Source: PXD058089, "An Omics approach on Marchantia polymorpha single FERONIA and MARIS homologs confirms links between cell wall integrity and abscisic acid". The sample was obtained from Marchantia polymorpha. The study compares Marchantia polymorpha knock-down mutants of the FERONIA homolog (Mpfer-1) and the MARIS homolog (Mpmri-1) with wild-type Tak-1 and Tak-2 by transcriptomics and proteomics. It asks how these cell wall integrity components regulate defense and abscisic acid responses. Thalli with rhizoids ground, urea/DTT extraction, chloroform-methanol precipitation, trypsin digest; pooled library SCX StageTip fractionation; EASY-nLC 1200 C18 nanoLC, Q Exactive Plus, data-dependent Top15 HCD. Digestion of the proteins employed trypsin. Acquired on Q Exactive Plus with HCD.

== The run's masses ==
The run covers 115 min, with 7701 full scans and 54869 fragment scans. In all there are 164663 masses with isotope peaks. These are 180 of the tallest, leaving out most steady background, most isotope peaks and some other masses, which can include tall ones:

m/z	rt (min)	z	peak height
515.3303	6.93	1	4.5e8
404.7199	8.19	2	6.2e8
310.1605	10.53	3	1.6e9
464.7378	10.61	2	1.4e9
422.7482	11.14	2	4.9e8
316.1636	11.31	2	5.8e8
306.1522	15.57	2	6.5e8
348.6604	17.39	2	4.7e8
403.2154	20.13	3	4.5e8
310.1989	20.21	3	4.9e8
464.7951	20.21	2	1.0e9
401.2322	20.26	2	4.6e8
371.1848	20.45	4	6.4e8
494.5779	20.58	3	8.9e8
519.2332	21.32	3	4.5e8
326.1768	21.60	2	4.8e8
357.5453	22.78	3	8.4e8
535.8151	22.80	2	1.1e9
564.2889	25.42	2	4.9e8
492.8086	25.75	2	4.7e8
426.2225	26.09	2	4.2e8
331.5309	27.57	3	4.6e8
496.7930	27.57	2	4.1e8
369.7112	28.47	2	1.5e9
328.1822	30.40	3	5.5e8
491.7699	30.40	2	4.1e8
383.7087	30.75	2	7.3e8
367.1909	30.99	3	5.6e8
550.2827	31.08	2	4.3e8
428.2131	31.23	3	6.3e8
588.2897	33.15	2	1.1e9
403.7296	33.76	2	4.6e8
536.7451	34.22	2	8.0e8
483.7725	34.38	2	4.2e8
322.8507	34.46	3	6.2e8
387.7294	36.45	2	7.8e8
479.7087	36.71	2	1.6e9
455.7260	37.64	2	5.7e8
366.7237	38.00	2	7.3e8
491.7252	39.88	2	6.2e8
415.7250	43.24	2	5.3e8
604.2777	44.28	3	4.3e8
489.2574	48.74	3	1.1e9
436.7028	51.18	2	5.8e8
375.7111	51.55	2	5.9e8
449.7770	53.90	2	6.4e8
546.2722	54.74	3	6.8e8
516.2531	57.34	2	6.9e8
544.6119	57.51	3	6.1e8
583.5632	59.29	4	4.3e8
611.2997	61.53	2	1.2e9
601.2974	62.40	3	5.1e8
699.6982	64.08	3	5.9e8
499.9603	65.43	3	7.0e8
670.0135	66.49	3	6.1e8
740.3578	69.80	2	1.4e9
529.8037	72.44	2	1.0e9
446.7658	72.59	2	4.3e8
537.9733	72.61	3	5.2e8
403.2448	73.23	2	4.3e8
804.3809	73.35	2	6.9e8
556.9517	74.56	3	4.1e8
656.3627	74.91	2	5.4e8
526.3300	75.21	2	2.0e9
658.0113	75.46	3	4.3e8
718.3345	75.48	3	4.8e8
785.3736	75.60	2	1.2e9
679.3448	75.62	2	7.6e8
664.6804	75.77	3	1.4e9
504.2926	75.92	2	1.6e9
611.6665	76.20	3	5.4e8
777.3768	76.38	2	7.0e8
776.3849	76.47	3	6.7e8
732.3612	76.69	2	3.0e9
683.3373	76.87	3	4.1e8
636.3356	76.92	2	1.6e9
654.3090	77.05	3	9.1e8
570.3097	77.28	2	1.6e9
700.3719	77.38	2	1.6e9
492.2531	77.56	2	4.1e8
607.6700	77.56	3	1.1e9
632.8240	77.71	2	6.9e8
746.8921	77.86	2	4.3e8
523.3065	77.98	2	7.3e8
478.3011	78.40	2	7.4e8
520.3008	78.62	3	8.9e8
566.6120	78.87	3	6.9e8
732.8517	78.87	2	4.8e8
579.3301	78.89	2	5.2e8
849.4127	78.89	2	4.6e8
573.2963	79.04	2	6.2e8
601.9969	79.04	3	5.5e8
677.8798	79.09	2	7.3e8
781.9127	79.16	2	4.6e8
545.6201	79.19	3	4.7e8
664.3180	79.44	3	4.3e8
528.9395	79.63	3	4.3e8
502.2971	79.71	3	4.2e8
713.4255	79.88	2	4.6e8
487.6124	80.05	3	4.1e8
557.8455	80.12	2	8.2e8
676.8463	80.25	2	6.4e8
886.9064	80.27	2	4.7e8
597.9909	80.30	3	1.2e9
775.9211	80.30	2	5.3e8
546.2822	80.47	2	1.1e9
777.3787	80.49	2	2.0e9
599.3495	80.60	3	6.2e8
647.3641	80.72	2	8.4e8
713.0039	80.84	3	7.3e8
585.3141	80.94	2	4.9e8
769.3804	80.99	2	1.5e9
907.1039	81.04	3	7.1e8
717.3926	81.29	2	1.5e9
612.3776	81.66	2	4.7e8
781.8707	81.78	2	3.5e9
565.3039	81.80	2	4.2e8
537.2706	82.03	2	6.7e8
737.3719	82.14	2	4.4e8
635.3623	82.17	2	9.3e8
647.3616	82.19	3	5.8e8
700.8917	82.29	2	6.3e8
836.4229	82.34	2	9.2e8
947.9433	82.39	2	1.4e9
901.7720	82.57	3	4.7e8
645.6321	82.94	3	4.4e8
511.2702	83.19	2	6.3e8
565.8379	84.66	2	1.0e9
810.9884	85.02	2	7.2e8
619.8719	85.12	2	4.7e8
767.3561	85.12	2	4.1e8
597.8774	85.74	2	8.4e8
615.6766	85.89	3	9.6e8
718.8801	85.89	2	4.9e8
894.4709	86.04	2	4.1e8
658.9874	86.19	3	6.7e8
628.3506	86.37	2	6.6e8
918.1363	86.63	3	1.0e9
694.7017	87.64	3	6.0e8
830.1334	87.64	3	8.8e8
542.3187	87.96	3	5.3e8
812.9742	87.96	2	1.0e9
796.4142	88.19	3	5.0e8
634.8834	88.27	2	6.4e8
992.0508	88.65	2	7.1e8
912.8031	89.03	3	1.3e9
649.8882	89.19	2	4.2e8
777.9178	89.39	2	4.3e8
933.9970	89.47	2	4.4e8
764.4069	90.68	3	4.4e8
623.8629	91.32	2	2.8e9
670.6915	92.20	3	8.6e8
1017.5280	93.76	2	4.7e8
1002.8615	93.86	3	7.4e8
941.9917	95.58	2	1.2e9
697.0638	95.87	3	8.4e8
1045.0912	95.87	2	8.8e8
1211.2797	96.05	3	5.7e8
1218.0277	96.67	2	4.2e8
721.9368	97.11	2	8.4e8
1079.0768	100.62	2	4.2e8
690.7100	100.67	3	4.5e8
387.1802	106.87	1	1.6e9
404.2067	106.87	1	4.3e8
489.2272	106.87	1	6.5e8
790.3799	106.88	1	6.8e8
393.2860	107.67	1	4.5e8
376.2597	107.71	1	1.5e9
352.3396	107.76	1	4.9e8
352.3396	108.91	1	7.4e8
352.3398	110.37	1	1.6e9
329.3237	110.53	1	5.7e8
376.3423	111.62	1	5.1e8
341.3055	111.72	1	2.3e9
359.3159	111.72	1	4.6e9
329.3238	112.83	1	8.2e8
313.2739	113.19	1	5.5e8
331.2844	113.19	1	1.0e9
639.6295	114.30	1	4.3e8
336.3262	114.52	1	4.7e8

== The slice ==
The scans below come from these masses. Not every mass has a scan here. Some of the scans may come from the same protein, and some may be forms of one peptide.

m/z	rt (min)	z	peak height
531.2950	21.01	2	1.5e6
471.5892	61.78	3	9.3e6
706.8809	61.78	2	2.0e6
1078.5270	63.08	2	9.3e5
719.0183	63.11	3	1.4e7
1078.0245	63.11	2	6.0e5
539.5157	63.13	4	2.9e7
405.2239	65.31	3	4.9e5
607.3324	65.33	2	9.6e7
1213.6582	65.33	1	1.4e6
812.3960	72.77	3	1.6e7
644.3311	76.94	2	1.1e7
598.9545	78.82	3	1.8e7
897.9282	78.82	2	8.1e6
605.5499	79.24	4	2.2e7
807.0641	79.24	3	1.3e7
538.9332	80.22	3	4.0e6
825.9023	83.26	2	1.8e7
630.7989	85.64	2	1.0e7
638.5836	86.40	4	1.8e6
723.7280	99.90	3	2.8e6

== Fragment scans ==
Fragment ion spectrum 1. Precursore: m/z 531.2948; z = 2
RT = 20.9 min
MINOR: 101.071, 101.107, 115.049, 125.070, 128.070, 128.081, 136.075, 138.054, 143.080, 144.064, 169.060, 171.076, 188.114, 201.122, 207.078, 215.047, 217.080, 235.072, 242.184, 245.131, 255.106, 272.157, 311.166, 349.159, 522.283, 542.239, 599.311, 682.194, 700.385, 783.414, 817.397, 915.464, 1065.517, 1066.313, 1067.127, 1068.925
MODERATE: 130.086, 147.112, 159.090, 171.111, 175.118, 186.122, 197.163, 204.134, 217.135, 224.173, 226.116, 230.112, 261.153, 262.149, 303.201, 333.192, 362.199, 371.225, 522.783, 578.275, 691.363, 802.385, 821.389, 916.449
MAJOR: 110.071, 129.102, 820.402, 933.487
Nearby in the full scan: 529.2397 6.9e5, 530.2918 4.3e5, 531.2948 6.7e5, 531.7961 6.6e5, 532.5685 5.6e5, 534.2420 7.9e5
ID: KLELSETNK
Assignment confidence: near certain
Protein: GDT1 family protein (AXG93_4697s1360, A0A176VNJ6)
Assignments: {"a1": 101.107, "y1-H2O": 129.102, "y1-NH3": 130.086, "y1": 147.112, "b2-H2O": 224.173, "b2": 242.184, "y2": 261.153, "y3": 362.199, "b3": 371.225, "precursor-H2O²⁺": 522.283, "precursor-NH3²⁺": 522.783, "y5": 578.275, "y6": 691.363, "b6": 700.385, "b7-H2O": 783.414, "y7-H2O": 802.385, "y7": 820.402, "b8": 915.464, "y8-NH3": 916.449, "y8": 933.487}

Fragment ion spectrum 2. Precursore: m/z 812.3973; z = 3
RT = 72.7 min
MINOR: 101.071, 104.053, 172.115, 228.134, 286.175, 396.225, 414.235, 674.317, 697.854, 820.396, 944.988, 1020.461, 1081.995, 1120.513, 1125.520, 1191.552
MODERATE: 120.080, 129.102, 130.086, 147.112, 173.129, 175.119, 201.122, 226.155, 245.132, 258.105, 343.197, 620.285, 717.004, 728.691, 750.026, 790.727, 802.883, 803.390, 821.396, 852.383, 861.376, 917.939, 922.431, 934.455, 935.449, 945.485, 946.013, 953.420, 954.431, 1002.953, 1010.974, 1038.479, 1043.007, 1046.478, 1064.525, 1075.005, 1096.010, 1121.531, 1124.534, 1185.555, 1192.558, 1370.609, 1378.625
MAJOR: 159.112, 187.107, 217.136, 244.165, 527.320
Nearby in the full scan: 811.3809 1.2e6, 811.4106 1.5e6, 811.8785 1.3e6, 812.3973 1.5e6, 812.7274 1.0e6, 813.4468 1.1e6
ID: SVVGAADHDSVFGQFM(ox)KDPSVPK picked at isotope +1
Assignment confidence: near certain
Protein: Uncharacterized protein (AXG93_4280s1090, A0A176WLM3)
Assignments: {"Q immonium": 101.071, "M immonium": 104.053, "F immonium": 120.080, "y1-H2O": 129.102, "y1-NH3": 130.086, "y1": 147.112, "a2": 159.112, "b2": 187.107, "y2-H2O": 226.155, "int. VGA": 228.134, "y2": 244.165, "int. AAD": 258.105, "b3": 286.175, "b4": 343.197, "b5-H2O": 396.225, "b5": 414.235, "y5": 527.320, "y20³⁺": 717.004, "y21³⁺": 750.026, "precursor-CH4SO³⁺": 790.727, "b9": 852.383, "y16²⁺": 917.939, "b18²⁺": 954.431, "b19²⁺": 1002.953, "y18²⁺": 1010.974, "b11-H2O": 1020.461, "b11": 1038.479, "y20-CH4SO²⁺": 1043.007, "b20²⁺": 1046.478, "y9": 1064.525, "y20²⁺": 1075.005, "b21²⁺": 1096.010, "y21²⁺": 1124.534, "b12": 1185.555, "b14": 1370.609}

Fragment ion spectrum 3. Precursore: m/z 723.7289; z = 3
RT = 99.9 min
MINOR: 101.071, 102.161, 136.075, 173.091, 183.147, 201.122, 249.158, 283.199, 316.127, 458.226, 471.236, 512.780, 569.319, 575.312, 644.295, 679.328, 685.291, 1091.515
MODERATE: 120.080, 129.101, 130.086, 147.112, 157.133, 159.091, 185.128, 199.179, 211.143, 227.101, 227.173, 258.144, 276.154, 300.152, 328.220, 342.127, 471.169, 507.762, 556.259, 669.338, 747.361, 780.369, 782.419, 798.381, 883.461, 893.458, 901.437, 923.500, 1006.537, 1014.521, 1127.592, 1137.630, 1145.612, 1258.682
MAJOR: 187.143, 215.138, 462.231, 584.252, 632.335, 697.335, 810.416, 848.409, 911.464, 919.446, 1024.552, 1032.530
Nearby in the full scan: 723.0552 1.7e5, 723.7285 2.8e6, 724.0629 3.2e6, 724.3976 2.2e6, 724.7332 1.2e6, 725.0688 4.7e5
ID: TLLPEDELIILATDGLWEK
Assignment confidence: near certain
Protein: protein-serine/threonine phosphatase (Mp_7g02800, A0AAF6BVH8)
Assignments: {"y1-H2O": 129.101, "y1-NH3": 130.086, "y1": 147.112, "int. LA-CO": 157.133, "W immonium": 159.091, "int. AT": 173.091, "int. LP-CO": 183.147, "int. LA": 185.128, "a2": 187.143, "int. LL-CO": 199.179, "int. LP": 211.143, "b2": 215.138, "int. PE": 227.101, "int. LL": 227.173, "y2-H2O": 258.144, "y2": 276.154, "int. WE": 316.127, "b3": 328.220, "int. PED": 342.127, "y3": 462.231, "int. PEDE": 471.169, "y9-H2O²⁺": 507.762, "y4": 575.312, "int. PEDEL": 584.252, "y5": 632.335, "b6": 669.338, "int. PEDELI": 697.335, "y6": 747.361, "b7-H2O": 780.369, "b7": 798.381, "y7": 848.409, "b8-H2O": 893.458, "y8-H2O": 901.437, "b8": 911.464, "y8": 919.446, "b9-H2O": 1006.537, "y9-H2O": 1014.521, "b9": 1024.552, "y9": 1032.530, "y10-H2O": 1127.592, "b10": 1137.630, "y10": 1145.612}

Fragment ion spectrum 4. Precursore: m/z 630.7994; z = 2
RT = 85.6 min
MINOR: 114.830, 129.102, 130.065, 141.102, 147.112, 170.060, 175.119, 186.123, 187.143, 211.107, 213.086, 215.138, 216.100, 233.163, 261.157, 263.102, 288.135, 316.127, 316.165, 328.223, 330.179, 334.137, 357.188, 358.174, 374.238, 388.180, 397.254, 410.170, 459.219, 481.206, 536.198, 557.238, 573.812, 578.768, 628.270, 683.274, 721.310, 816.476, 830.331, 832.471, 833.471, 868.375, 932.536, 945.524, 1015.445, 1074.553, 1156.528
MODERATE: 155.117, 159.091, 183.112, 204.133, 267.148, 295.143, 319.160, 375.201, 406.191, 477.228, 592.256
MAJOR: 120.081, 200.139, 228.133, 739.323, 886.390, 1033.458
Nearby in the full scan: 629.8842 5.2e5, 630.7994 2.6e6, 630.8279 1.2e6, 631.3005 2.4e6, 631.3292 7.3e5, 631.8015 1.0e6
ID: NLFFFDASDGK
Assignment confidence: near certain
Protein: THIF-type NAD/FAD binding fold domain-containing protein (AXG93_1617s1380, A0A176W7Q2)
Assignments: {"F immonium": 120.081, "y1-H2O": 129.102, "y1": 147.112, "y2-H2O": 186.123, "a2": 200.139, "y2": 204.133, "b2-NH3": 211.107, "b2": 228.133, "int. FD": 263.102, "int. FF-CO": 267.148, "int. FF": 295.143, "y3": 319.160, "int. FDA": 334.137, "b3-H2O": 357.188, "b3-NH3": 358.174, "b3": 375.201, "y4-H2O": 388.180, "y4": 406.191, "int. FFD": 410.170, "y5-H2O": 459.219, "y5": 477.228, "int. FFDA": 481.206, "int. FFFD": 557.238, "y6": 592.256, "y7-H2O": 721.310, "y7": 739.323, "y8-H2O": 868.375, "y8": 886.390, "y9-H2O": 1015.445, "y9": 1033.458}
Likely interfering peptide: WEELESLLGGK (2+), giving y3 261.157, b2 316.127, y4 374.238, y8 816.476, y9 945.524

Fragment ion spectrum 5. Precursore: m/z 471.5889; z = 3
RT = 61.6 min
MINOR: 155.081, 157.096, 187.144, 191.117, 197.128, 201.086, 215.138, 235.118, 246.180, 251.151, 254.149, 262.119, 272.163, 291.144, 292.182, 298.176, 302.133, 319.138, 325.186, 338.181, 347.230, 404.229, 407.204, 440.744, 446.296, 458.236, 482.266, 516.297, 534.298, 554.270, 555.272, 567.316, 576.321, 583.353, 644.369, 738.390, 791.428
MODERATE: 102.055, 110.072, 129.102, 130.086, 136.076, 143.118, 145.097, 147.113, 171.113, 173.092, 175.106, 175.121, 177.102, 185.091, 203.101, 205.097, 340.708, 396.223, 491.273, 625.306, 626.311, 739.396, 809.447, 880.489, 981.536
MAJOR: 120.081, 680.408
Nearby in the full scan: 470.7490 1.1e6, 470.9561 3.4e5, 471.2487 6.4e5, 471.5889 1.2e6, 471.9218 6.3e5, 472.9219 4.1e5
ID: GGFGLTAEPHVTVK
Assignment confidence: near certain
Protein: protein-serine/threonine phosphatase (Mp_7g02800, A0AAF6BVH8)
Assignments: {"E immonium": 102.055, "H immonium": 110.072, "F immonium": 120.081, "y1-H2O": 129.102, "y1-NH3": 130.086, "int. GL-CO": 143.118, "int. TA-CO": 145.097, "y1": 147.113, "int. TA-H2O": 155.081, "int. GL": 171.113, "int. TA": 173.092, "int. GF-CO": 177.102, "int. AE": 201.086, "int. GF": 205.097, "y4-NH3²⁺": 215.138, "int. PH": 235.118, "y2": 246.180, "b3": 262.119, "a4": 291.144, "y5²⁺": 292.182, "int. TAE": 302.133, "b4": 319.138, "int. HVT": 338.181, "y6²⁺": 340.708, "y3": 347.230, "y7-H2O²⁺": 396.223, "y8²⁺": 440.744, "y4": 446.296, "y9-H2O²⁺": 482.266, "y9²⁺": 491.273, "y11-H2O²⁺": 567.316, "y11²⁺": 576.321, "y5": 583.353, "y6": 680.408, "y7": 809.447, "y8": 880.489, "y9": 981.536}

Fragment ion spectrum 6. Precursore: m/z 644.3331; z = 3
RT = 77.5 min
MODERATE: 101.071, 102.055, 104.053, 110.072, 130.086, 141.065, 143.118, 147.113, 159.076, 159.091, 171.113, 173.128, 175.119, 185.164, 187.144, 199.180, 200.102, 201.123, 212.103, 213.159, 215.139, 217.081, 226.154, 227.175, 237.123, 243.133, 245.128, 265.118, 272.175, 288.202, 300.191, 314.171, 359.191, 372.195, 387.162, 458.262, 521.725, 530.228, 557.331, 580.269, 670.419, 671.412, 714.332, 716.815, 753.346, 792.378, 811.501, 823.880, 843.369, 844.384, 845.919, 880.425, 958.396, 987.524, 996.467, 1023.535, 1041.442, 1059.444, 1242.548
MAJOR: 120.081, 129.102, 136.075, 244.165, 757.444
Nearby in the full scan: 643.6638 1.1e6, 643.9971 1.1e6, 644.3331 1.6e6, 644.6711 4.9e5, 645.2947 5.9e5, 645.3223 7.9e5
ID: GTGRPNMEDTLSIVVDPK picked at isotope +2
Assignment confidence: near certain
Protein: protein-serine/threonine phosphatase (Mp_7g02800, A0AAF6BVH8)
Assignments: {"E immonium": 102.055, "M immonium": 104.053, "y1-H2O": 129.102, "y1-NH3": 130.086, "b2-H2O": 141.065, "y1": 147.113, "b2": 159.076, "y2-H2O": 226.154, "y2": 244.165, "int. SIV": 300.191, "int. VVD": 314.171, "y3": 359.191, "b4": 372.195, "y4": 458.262, "b10-NH3²⁺": 521.725, "b10²⁺": 530.228, "y5": 557.331, "y6": 670.419, "b7": 714.332, "y7": 757.444, "b8": 843.369, "b9": 958.396, "b10-H2O": 1041.442, "b10": 1059.444, "b12-NH3": 1242.548}

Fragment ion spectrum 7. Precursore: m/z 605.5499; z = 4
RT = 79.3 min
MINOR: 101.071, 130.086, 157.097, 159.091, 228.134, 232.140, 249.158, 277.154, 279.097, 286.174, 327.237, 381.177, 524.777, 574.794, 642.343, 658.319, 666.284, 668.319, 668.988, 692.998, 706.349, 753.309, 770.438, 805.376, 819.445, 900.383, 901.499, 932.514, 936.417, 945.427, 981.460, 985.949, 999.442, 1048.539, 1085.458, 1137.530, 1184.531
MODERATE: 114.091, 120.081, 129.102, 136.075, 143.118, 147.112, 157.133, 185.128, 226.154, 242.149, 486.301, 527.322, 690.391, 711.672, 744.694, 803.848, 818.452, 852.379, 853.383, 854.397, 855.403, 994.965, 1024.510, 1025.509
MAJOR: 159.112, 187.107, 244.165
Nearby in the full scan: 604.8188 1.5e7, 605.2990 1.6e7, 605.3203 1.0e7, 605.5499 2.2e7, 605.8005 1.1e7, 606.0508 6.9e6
ID: SVVGAADHDSVFGQFMKDPSVPK picked at isotope +1
Assignment confidence: near certain
Protein: Uncharacterized protein (AXG93_4280s1090, A0A176WLM3)
Assignments: {"Q immonium": 101.071, "F immonium": 120.081, "y1-H2O": 129.102, "y1-NH3": 130.086, "y1": 147.112, "int. VG": 157.097, "a2": 159.112, "b2": 187.107, "y2-H2O": 226.154, "int. VGA": 228.134, "y2": 244.165, "b3": 286.174, "y9²⁺": 524.777, "y5": 527.322, "y6": 642.343, "y18³⁺": 668.988, "y20³⁺": 711.672, "y21³⁺": 744.694, "y7": 770.438, "b9": 852.379, "b9 iso1": 853.383, "b19-H2O²⁺": 985.949, "b19²⁺": 994.965, "y9": 1048.539}

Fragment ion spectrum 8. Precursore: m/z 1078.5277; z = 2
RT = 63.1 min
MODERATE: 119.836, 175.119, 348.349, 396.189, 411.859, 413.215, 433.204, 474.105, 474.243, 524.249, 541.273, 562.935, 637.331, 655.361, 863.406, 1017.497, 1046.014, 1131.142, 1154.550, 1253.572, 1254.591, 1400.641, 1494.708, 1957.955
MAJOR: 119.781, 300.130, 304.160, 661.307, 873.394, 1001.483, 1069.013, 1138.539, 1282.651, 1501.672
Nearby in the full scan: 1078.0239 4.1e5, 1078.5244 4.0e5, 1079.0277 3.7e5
ID: GGNAIQLTFDHKPDVEEER picked at isotope +1
Assignment confidence: near certain
Protein: protein-serine/threonine phosphatase (Mp_7g02800, A0AAF6BVH8)
Assignments: {"y1": 175.119, "b4": 300.130, "y2": 304.160, "b5-NH3": 396.189, "b5": 413.215, "y3": 433.204, "b6-NH3": 524.249, "b6": 541.273, "b7-NH3": 637.331, "y5": 661.307, "y14-NH3²⁺": 863.406, "y7": 873.394, "y8": 1001.483, "b10": 1017.497, "precursor-H2O²⁺": 1069.013, "y9": 1138.539, "b11": 1154.550, "y10": 1253.572, "b12": 1282.651, "y11": 1400.641, "b14": 1494.708, "y12": 1501.672}

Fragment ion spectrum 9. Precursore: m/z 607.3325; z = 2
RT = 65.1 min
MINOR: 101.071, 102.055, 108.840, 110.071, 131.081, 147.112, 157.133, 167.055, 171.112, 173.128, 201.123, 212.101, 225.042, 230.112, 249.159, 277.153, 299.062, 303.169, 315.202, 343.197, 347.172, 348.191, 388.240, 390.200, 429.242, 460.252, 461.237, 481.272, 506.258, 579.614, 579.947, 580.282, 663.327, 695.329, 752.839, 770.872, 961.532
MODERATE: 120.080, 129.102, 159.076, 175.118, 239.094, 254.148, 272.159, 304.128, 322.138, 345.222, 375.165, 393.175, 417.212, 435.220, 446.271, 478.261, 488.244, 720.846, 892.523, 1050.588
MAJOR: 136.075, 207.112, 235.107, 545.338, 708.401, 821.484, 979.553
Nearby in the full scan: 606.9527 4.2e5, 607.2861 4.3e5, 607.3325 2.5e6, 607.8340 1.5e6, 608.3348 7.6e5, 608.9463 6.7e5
ID: YASALYVTAVR
Assignment confidence: near certain
Protein: Uncharacterized protein (AXG93_4280s1090, A0A176WLM3)
Assignments: {"int. AS-CO": 131.081, "Y immonium": 136.075, "int. AS": 159.076, "int. AV": 171.112, "int. VT-CO": 173.128, "y1": 175.118, "int. VT": 201.123, "a2": 207.112, "int. ASA-H2O": 212.101, "int. ASA": 230.112, "b2": 235.107, "int. LY-CO": 249.159, "int. SAL-H2O": 254.148, "int. SAL": 272.159, "int. LY": 277.153, "b3-H2O": 304.128, "b3": 322.138, "int. ASAL": 343.197, "y3": 345.222, "int. ALY": 348.191, "b4-H2O": 375.165, "b4": 393.175, "y4-NH3": 429.242, "int. SALY": 435.220, "y4": 446.271, "a5": 478.261, "y9-H2O²⁺": 481.272, "b5-H2O": 488.244, "b5": 506.258, "y5": 545.338, "y6": 708.401, "y7": 821.484, "y8": 892.523, "y9": 979.553, "y10": 1050.588}

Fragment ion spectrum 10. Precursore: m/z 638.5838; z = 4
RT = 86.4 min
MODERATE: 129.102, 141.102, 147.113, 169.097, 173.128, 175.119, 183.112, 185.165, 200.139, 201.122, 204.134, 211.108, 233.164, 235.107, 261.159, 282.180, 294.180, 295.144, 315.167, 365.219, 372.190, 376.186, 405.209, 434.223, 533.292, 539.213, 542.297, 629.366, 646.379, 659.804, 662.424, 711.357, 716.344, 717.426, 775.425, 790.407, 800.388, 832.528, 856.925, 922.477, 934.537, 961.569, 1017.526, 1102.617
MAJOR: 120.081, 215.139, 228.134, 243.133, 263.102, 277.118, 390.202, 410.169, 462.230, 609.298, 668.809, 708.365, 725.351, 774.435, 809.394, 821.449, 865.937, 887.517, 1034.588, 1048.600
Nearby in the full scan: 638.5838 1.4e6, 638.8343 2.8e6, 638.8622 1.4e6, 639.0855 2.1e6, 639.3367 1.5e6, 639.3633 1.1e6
ID: EDKQPGHLTTNDLPALLVFGTER
Assignment confidence: very likely
Protein: THIF-type NAD/FAD binding fold domain-containing protein (AXG93_1617s1380, A0A176W7Q2)
Assignments: {"F immonium": 120.081, "int. PA-CO": 141.102, "int. PA": 169.097, "y1": 175.119, "int. LT": 215.139, "int. LPA": 282.180, "y3": 405.209, "y4": 462.230, "y5": 609.298, "b12-H2O²⁺": 659.804, "b12²⁺": 668.809, "y6": 708.365, "b13-H2O²⁺": 716.344, "b13²⁺": 725.351, "b15-H2O²⁺": 800.388, "b15²⁺": 809.394, "y7": 821.449, "b16-H2O²⁺": 856.925, "b16²⁺": 865.937, "b17²⁺": 922.477, "y8": 934.537, "y19-NH3²⁺": 1017.526, "y10": 1102.617}

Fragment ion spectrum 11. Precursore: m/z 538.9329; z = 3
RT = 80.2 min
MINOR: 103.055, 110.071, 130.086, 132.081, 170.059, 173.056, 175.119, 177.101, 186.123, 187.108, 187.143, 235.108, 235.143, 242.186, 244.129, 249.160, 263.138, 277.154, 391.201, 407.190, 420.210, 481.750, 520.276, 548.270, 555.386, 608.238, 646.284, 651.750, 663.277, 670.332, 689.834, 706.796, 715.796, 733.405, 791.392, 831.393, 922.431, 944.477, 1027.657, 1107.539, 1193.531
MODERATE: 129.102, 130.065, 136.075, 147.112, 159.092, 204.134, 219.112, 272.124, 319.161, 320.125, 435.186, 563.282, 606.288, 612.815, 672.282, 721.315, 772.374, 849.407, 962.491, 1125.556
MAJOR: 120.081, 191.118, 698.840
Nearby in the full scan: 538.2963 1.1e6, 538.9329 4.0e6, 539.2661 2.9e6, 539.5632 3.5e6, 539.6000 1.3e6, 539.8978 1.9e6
ID: AFGDVYLKDWTDGK
Assignment confidence: near certain
Protein: protein-serine/threonine phosphatase (Mp_7g02800, A0AAF6BVH8)
Assignments: {"F immonium": 120.081, "y1-H2O": 129.102, "y1-NH3": 130.086, "Y immonium": 136.075, "y1": 147.112, "W immonium": 159.092, "int. GD": 173.056, "y2-H2O": 186.123, "y2-NH3": 187.108, "a2": 191.118, "y2": 204.134, "b2": 219.112, "int. VY-CO": 235.143, "int. LK": 242.186, "int. KD": 244.129, "int. YL-CO": 249.160, "int. VY": 263.138, "int. GDV": 272.124, "int. YL": 277.154, "y3": 319.161, "int. FGD": 320.125, "y4": 420.210, "int. GDVY": 435.186, "y8²⁺": 481.750, "int. YLKD": 520.276, "y9²⁺": 563.282, "y5": 606.288, "y10²⁺": 612.815, "y11²⁺": 670.332, "y12-H2O²⁺": 689.834, "y12²⁺": 698.840, "y6": 721.315, "y13²⁺": 772.374, "y7-H2O": 831.393, "y7": 849.407, "y8-H2O": 944.477, "y8": 962.491, "y9-H2O": 1107.539, "y9": 1125.556}

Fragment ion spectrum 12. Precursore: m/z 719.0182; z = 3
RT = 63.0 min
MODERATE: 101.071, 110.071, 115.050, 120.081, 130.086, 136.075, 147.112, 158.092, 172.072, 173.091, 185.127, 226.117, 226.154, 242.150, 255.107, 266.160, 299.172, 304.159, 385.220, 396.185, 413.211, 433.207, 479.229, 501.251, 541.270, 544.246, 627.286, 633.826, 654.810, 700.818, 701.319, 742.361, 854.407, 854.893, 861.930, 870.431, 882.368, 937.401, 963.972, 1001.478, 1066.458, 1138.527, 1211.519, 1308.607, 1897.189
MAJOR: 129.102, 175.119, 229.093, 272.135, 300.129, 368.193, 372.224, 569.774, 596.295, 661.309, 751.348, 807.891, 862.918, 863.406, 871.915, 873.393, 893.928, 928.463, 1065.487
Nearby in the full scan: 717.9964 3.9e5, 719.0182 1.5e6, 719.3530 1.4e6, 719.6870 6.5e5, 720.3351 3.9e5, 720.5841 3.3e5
ID: GGNAIQLTFDHKPDVEEER
Assignment confidence: near certain
Protein: protein-serine/threonine phosphatase (Mp_7g02800, A0AAF6BVH8)
Assignments: {"Q immonium": 101.071, "H immonium": 110.071, "b2": 115.050, "F immonium": 120.081, "y1-NH3": 158.092, "int. GN": 172.072, "y1": 175.119, "int. AI": 185.127, "int. KP": 226.154, "b3": 229.093, "int. IQ": 242.150, "int. HK": 266.160, "a4": 272.135, "int. NAI": 299.172, "b4": 300.129, "y2": 304.159, "a5": 385.220, "b5-NH3": 396.185, "b5": 413.211, "y3": 433.207, "y8²⁺": 501.251, "b6": 541.270, "y4-H2O": 544.246, "y9²⁺": 569.774, "y10²⁺": 627.286, "y5": 661.309, "y11²⁺": 700.818, "y11²⁺ iso1": 701.319, "y12²⁺": 751.348, "y13²⁺": 807.891, "b16²⁺": 861.930, "y14-H2O²⁺": 862.918, "y14-NH3²⁺": 863.406, "y14²⁺": 871.915, "y7": 873.393, "y15²⁺": 928.463, "y16²⁺": 963.972, "y8": 1001.478, "y9": 1138.527}

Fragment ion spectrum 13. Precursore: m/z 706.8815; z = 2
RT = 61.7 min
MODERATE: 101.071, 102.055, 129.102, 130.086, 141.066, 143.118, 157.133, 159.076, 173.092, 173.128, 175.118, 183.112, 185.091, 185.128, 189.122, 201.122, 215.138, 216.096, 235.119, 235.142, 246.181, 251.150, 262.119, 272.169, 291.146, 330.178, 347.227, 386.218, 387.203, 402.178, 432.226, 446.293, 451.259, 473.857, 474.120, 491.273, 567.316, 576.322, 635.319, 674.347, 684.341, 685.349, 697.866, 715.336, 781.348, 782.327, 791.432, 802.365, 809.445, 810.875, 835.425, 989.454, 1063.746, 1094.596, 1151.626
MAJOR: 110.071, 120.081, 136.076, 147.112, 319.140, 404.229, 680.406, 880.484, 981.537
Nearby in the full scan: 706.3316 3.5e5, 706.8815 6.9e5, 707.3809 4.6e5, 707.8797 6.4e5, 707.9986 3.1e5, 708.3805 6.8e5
The same neutral mass as scan 5, at another charge and at about the same time. The peaks in common include scan 5's y3, y4, y6, y7, y8, y9, y9²⁺ and y11²⁺.
ID: GGFGLTAEPHVTVK
Assignment confidence: near certain
Protein: protein-serine/threonine phosphatase (Mp_7g02800, A0AAF6BVH8)
Assignments: {"E immonium": 102.055, "H immonium": 110.071, "F immonium": 120.081, "y1-H2O": 129.102, "y1-NH3": 130.086, "y1": 147.112, "int. TA": 173.092, "int. VT-CO": 173.128, "int. VT-H2O": 183.112, "int. VT": 201.122, "int. LT": 215.138, "int. PH": 235.119, "y2": 246.181, "b3": 262.119, "a4": 291.146, "b4": 319.140, "y3": 347.227, "a5": 404.229, "b5": 432.226, "y4": 446.293, "y9²⁺": 491.273, "y11-H2O²⁺": 567.316, "y11²⁺": 576.322, "y6": 680.406, "precursor-H2O²⁺": 697.866, "b8-H2O": 715.336, "y7-H2O": 791.432, "y7": 809.445, "y8": 880.484, "y9": 981.537, "y11": 1151.626}

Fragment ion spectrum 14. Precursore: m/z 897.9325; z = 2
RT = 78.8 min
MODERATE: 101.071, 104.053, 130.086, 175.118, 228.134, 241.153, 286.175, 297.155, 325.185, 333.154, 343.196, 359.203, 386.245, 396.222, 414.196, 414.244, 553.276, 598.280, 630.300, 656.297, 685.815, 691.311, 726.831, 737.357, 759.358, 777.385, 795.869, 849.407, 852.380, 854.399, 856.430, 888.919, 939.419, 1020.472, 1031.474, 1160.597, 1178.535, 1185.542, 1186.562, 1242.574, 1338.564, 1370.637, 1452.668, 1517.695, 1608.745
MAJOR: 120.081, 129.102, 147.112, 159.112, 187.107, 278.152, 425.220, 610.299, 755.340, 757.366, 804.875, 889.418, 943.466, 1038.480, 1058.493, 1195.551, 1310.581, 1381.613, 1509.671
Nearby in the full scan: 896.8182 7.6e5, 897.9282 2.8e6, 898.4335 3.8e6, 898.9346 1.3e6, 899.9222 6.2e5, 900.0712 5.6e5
ID: SVVGAADHDSVFGQFMK
Assignment confidence: very likely
Protein: Uncharacterized protein (AXG93_4280s1090, A0A176WLM3)
Assignments: {"Q immonium": 101.071, "M immonium": 104.053, "F immonium": 120.081, "y1-H2O": 129.102, "y1-NH3": 130.086, "y1": 147.112, "a2": 159.112, "b2": 187.107, "int. VGA": 228.134, "y2": 278.152, "b3": 286.175, "b4-H2O": 325.185, "int. FGQ": 333.154, "b4": 343.196, "b5-H2O": 396.222, "y3": 425.220, "y4": 553.276, "y10²⁺": 598.280, "y5": 610.299, "b14²⁺": 685.815, "y12²⁺": 691.311, "y13²⁺": 726.831, "b8": 737.357, "y14²⁺": 755.340, "y6": 757.366, "b15²⁺": 759.358, "y15-H2O²⁺": 795.869, "y15²⁺": 804.875, "b9": 852.380, "y7": 856.430, "precursor-H2O²⁺": 888.919, "precursor-NH3²⁺": 889.418, "b10": 939.419, "y8": 943.466, "b11-H2O": 1020.472, "b11": 1038.480, "y9": 1058.493, "y10-NH3": 1178.535, "b12": 1185.542, "y10": 1195.551, "b13": 1242.574, "y11": 1310.581, "b14": 1370.637, "y12": 1381.613, "y14": 1509.671, "b15": 1517.695, "y15": 1608.745}

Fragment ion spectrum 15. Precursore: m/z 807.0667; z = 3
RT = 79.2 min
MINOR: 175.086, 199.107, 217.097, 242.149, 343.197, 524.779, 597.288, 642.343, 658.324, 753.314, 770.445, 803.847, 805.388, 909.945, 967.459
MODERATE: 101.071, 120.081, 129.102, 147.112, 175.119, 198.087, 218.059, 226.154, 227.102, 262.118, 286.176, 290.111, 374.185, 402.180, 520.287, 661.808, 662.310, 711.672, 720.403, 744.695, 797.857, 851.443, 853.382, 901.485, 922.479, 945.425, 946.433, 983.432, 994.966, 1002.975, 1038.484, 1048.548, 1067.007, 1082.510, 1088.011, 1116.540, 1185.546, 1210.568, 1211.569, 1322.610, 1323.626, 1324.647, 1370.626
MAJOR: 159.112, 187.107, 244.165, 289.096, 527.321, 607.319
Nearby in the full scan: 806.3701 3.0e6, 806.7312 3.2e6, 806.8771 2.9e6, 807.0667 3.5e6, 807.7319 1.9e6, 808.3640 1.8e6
ID: SVVGAADHDSVFGQFMKDPSVPK picked at isotope +1
Assignment confidence: near certain
Protein: Uncharacterized protein (AXG93_4280s1090, A0A176WLM3)
Assignments: {"Q immonium": 101.071, "F immonium": 120.081, "y1-H2O": 129.102, "y1": 147.112, "a2": 159.112, "b2": 187.107, "y2-H2O": 226.154, "y2": 244.165, "b3": 286.176, "b4": 343.197, "y9²⁺": 524.779, "y5": 527.321, "y6": 642.343, "y20³⁺": 711.672, "y21³⁺": 744.695, "y7": 770.445, "y8": 901.485, "y16²⁺": 909.945, "b18²⁺": 946.433, "y17²⁺": 967.459, "b19²⁺": 994.966, "y18²⁺": 1002.975, "b11": 1038.484, "y9": 1048.548, "y20²⁺": 1067.007, "b21²⁺": 1088.011, "y21²⁺": 1116.540, "b12": 1185.546, "b14": 1370.626}

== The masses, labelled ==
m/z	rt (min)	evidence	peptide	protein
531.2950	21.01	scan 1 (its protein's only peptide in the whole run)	KLELSETNK	GDT1 family protein (A0A176VNJ6) (rests on one peptide)
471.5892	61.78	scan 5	GGFGLTAEPHVTVK	protein-serine/threonine phosphatase (A0AAF6BVH8)
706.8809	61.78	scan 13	GGFGLTAEPHVTVK	protein-serine/threonine phosphatase (A0AAF6BVH8)
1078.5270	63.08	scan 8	GGNAIQLTFDHKPDVEEER picked at isotope +1	protein-serine/threonine phosphatase (A0AAF6BVH8)
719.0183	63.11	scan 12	GGNAIQLTFDHKPDVEEER	protein-serine/threonine phosphatase (A0AAF6BVH8)
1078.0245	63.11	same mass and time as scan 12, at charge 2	GGNAIQLTFDHKPDVEEER	protein-serine/threonine phosphatase (A0AAF6BVH8)
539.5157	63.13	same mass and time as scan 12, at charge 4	GGNAIQLTFDHKPDVEEER	protein-serine/threonine phosphatase (A0AAF6BVH8)
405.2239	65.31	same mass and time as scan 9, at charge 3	YASALYVTAVR	Uncharacterized protein (A0A176WLM3)
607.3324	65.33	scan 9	YASALYVTAVR	Uncharacterized protein (A0A176WLM3)
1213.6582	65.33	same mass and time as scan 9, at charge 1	YASALYVTAVR	Uncharacterized protein (A0A176WLM3)
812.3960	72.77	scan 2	SVVGAADHDSVFGQFM(ox)KDPSVPK picked at isotope +1	Uncharacterized protein (A0A176WLM3)
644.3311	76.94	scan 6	GTGRPNMEDTLSIVVDPK picked at isotope +2	protein-serine/threonine phosphatase (A0AAF6BVH8)
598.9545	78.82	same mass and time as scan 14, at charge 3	SVVGAADHDSVFGQFMK	Uncharacterized protein (A0A176WLM3)
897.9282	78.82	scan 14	SVVGAADHDSVFGQFMK	Uncharacterized protein (A0A176WLM3)
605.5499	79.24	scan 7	SVVGAADHDSVFGQFMKDPSVPK picked at isotope +1	Uncharacterized protein (A0A176WLM3)
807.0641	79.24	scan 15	SVVGAADHDSVFGQFMKDPSVPK picked at isotope +1	Uncharacterized protein (A0A176WLM3)
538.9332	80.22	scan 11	AFGDVYLKDWTDGK	protein-serine/threonine phosphatase (A0AAF6BVH8)
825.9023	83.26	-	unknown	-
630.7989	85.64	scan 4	NLFFFDASDGK	THIF-type NAD/FAD binding fold domain-containing protein (A0A176W7Q2)
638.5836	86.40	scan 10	EDKQPGHLTTNDLPALLVFGTER	THIF-type NAD/FAD binding fold domain-containing protein (A0A176W7Q2)
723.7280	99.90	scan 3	TLLPEDELIILATDGLWEK	protein-serine/threonine phosphatase (A0AAF6BVH8)

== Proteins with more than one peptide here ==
- Scans 2, 7, 9, 14 and 15: 3 peptides of Uncharacterized protein (AXG93_4280s1090, A0A176WLM3). These scans cover residues 65-75 and 88-110 of its 306 residues.
- Scans 3, 5, 6, 8, 11, 12 and 13: 5 peptides of protein-serine/threonine phosphatase (Mp_7g02800, A0AAF6BVH8). These scans cover residues 71-88, 197-215, 248-261 and 267-299 of its 346 residues.
- Scans 4 and 10: 2 peptides of THIF-type NAD/FAD binding fold domain-containing protein (AXG93_1617s1380, A0A176W7Q2). These scans cover residues 233-255 and 310-320 of its 328 residues.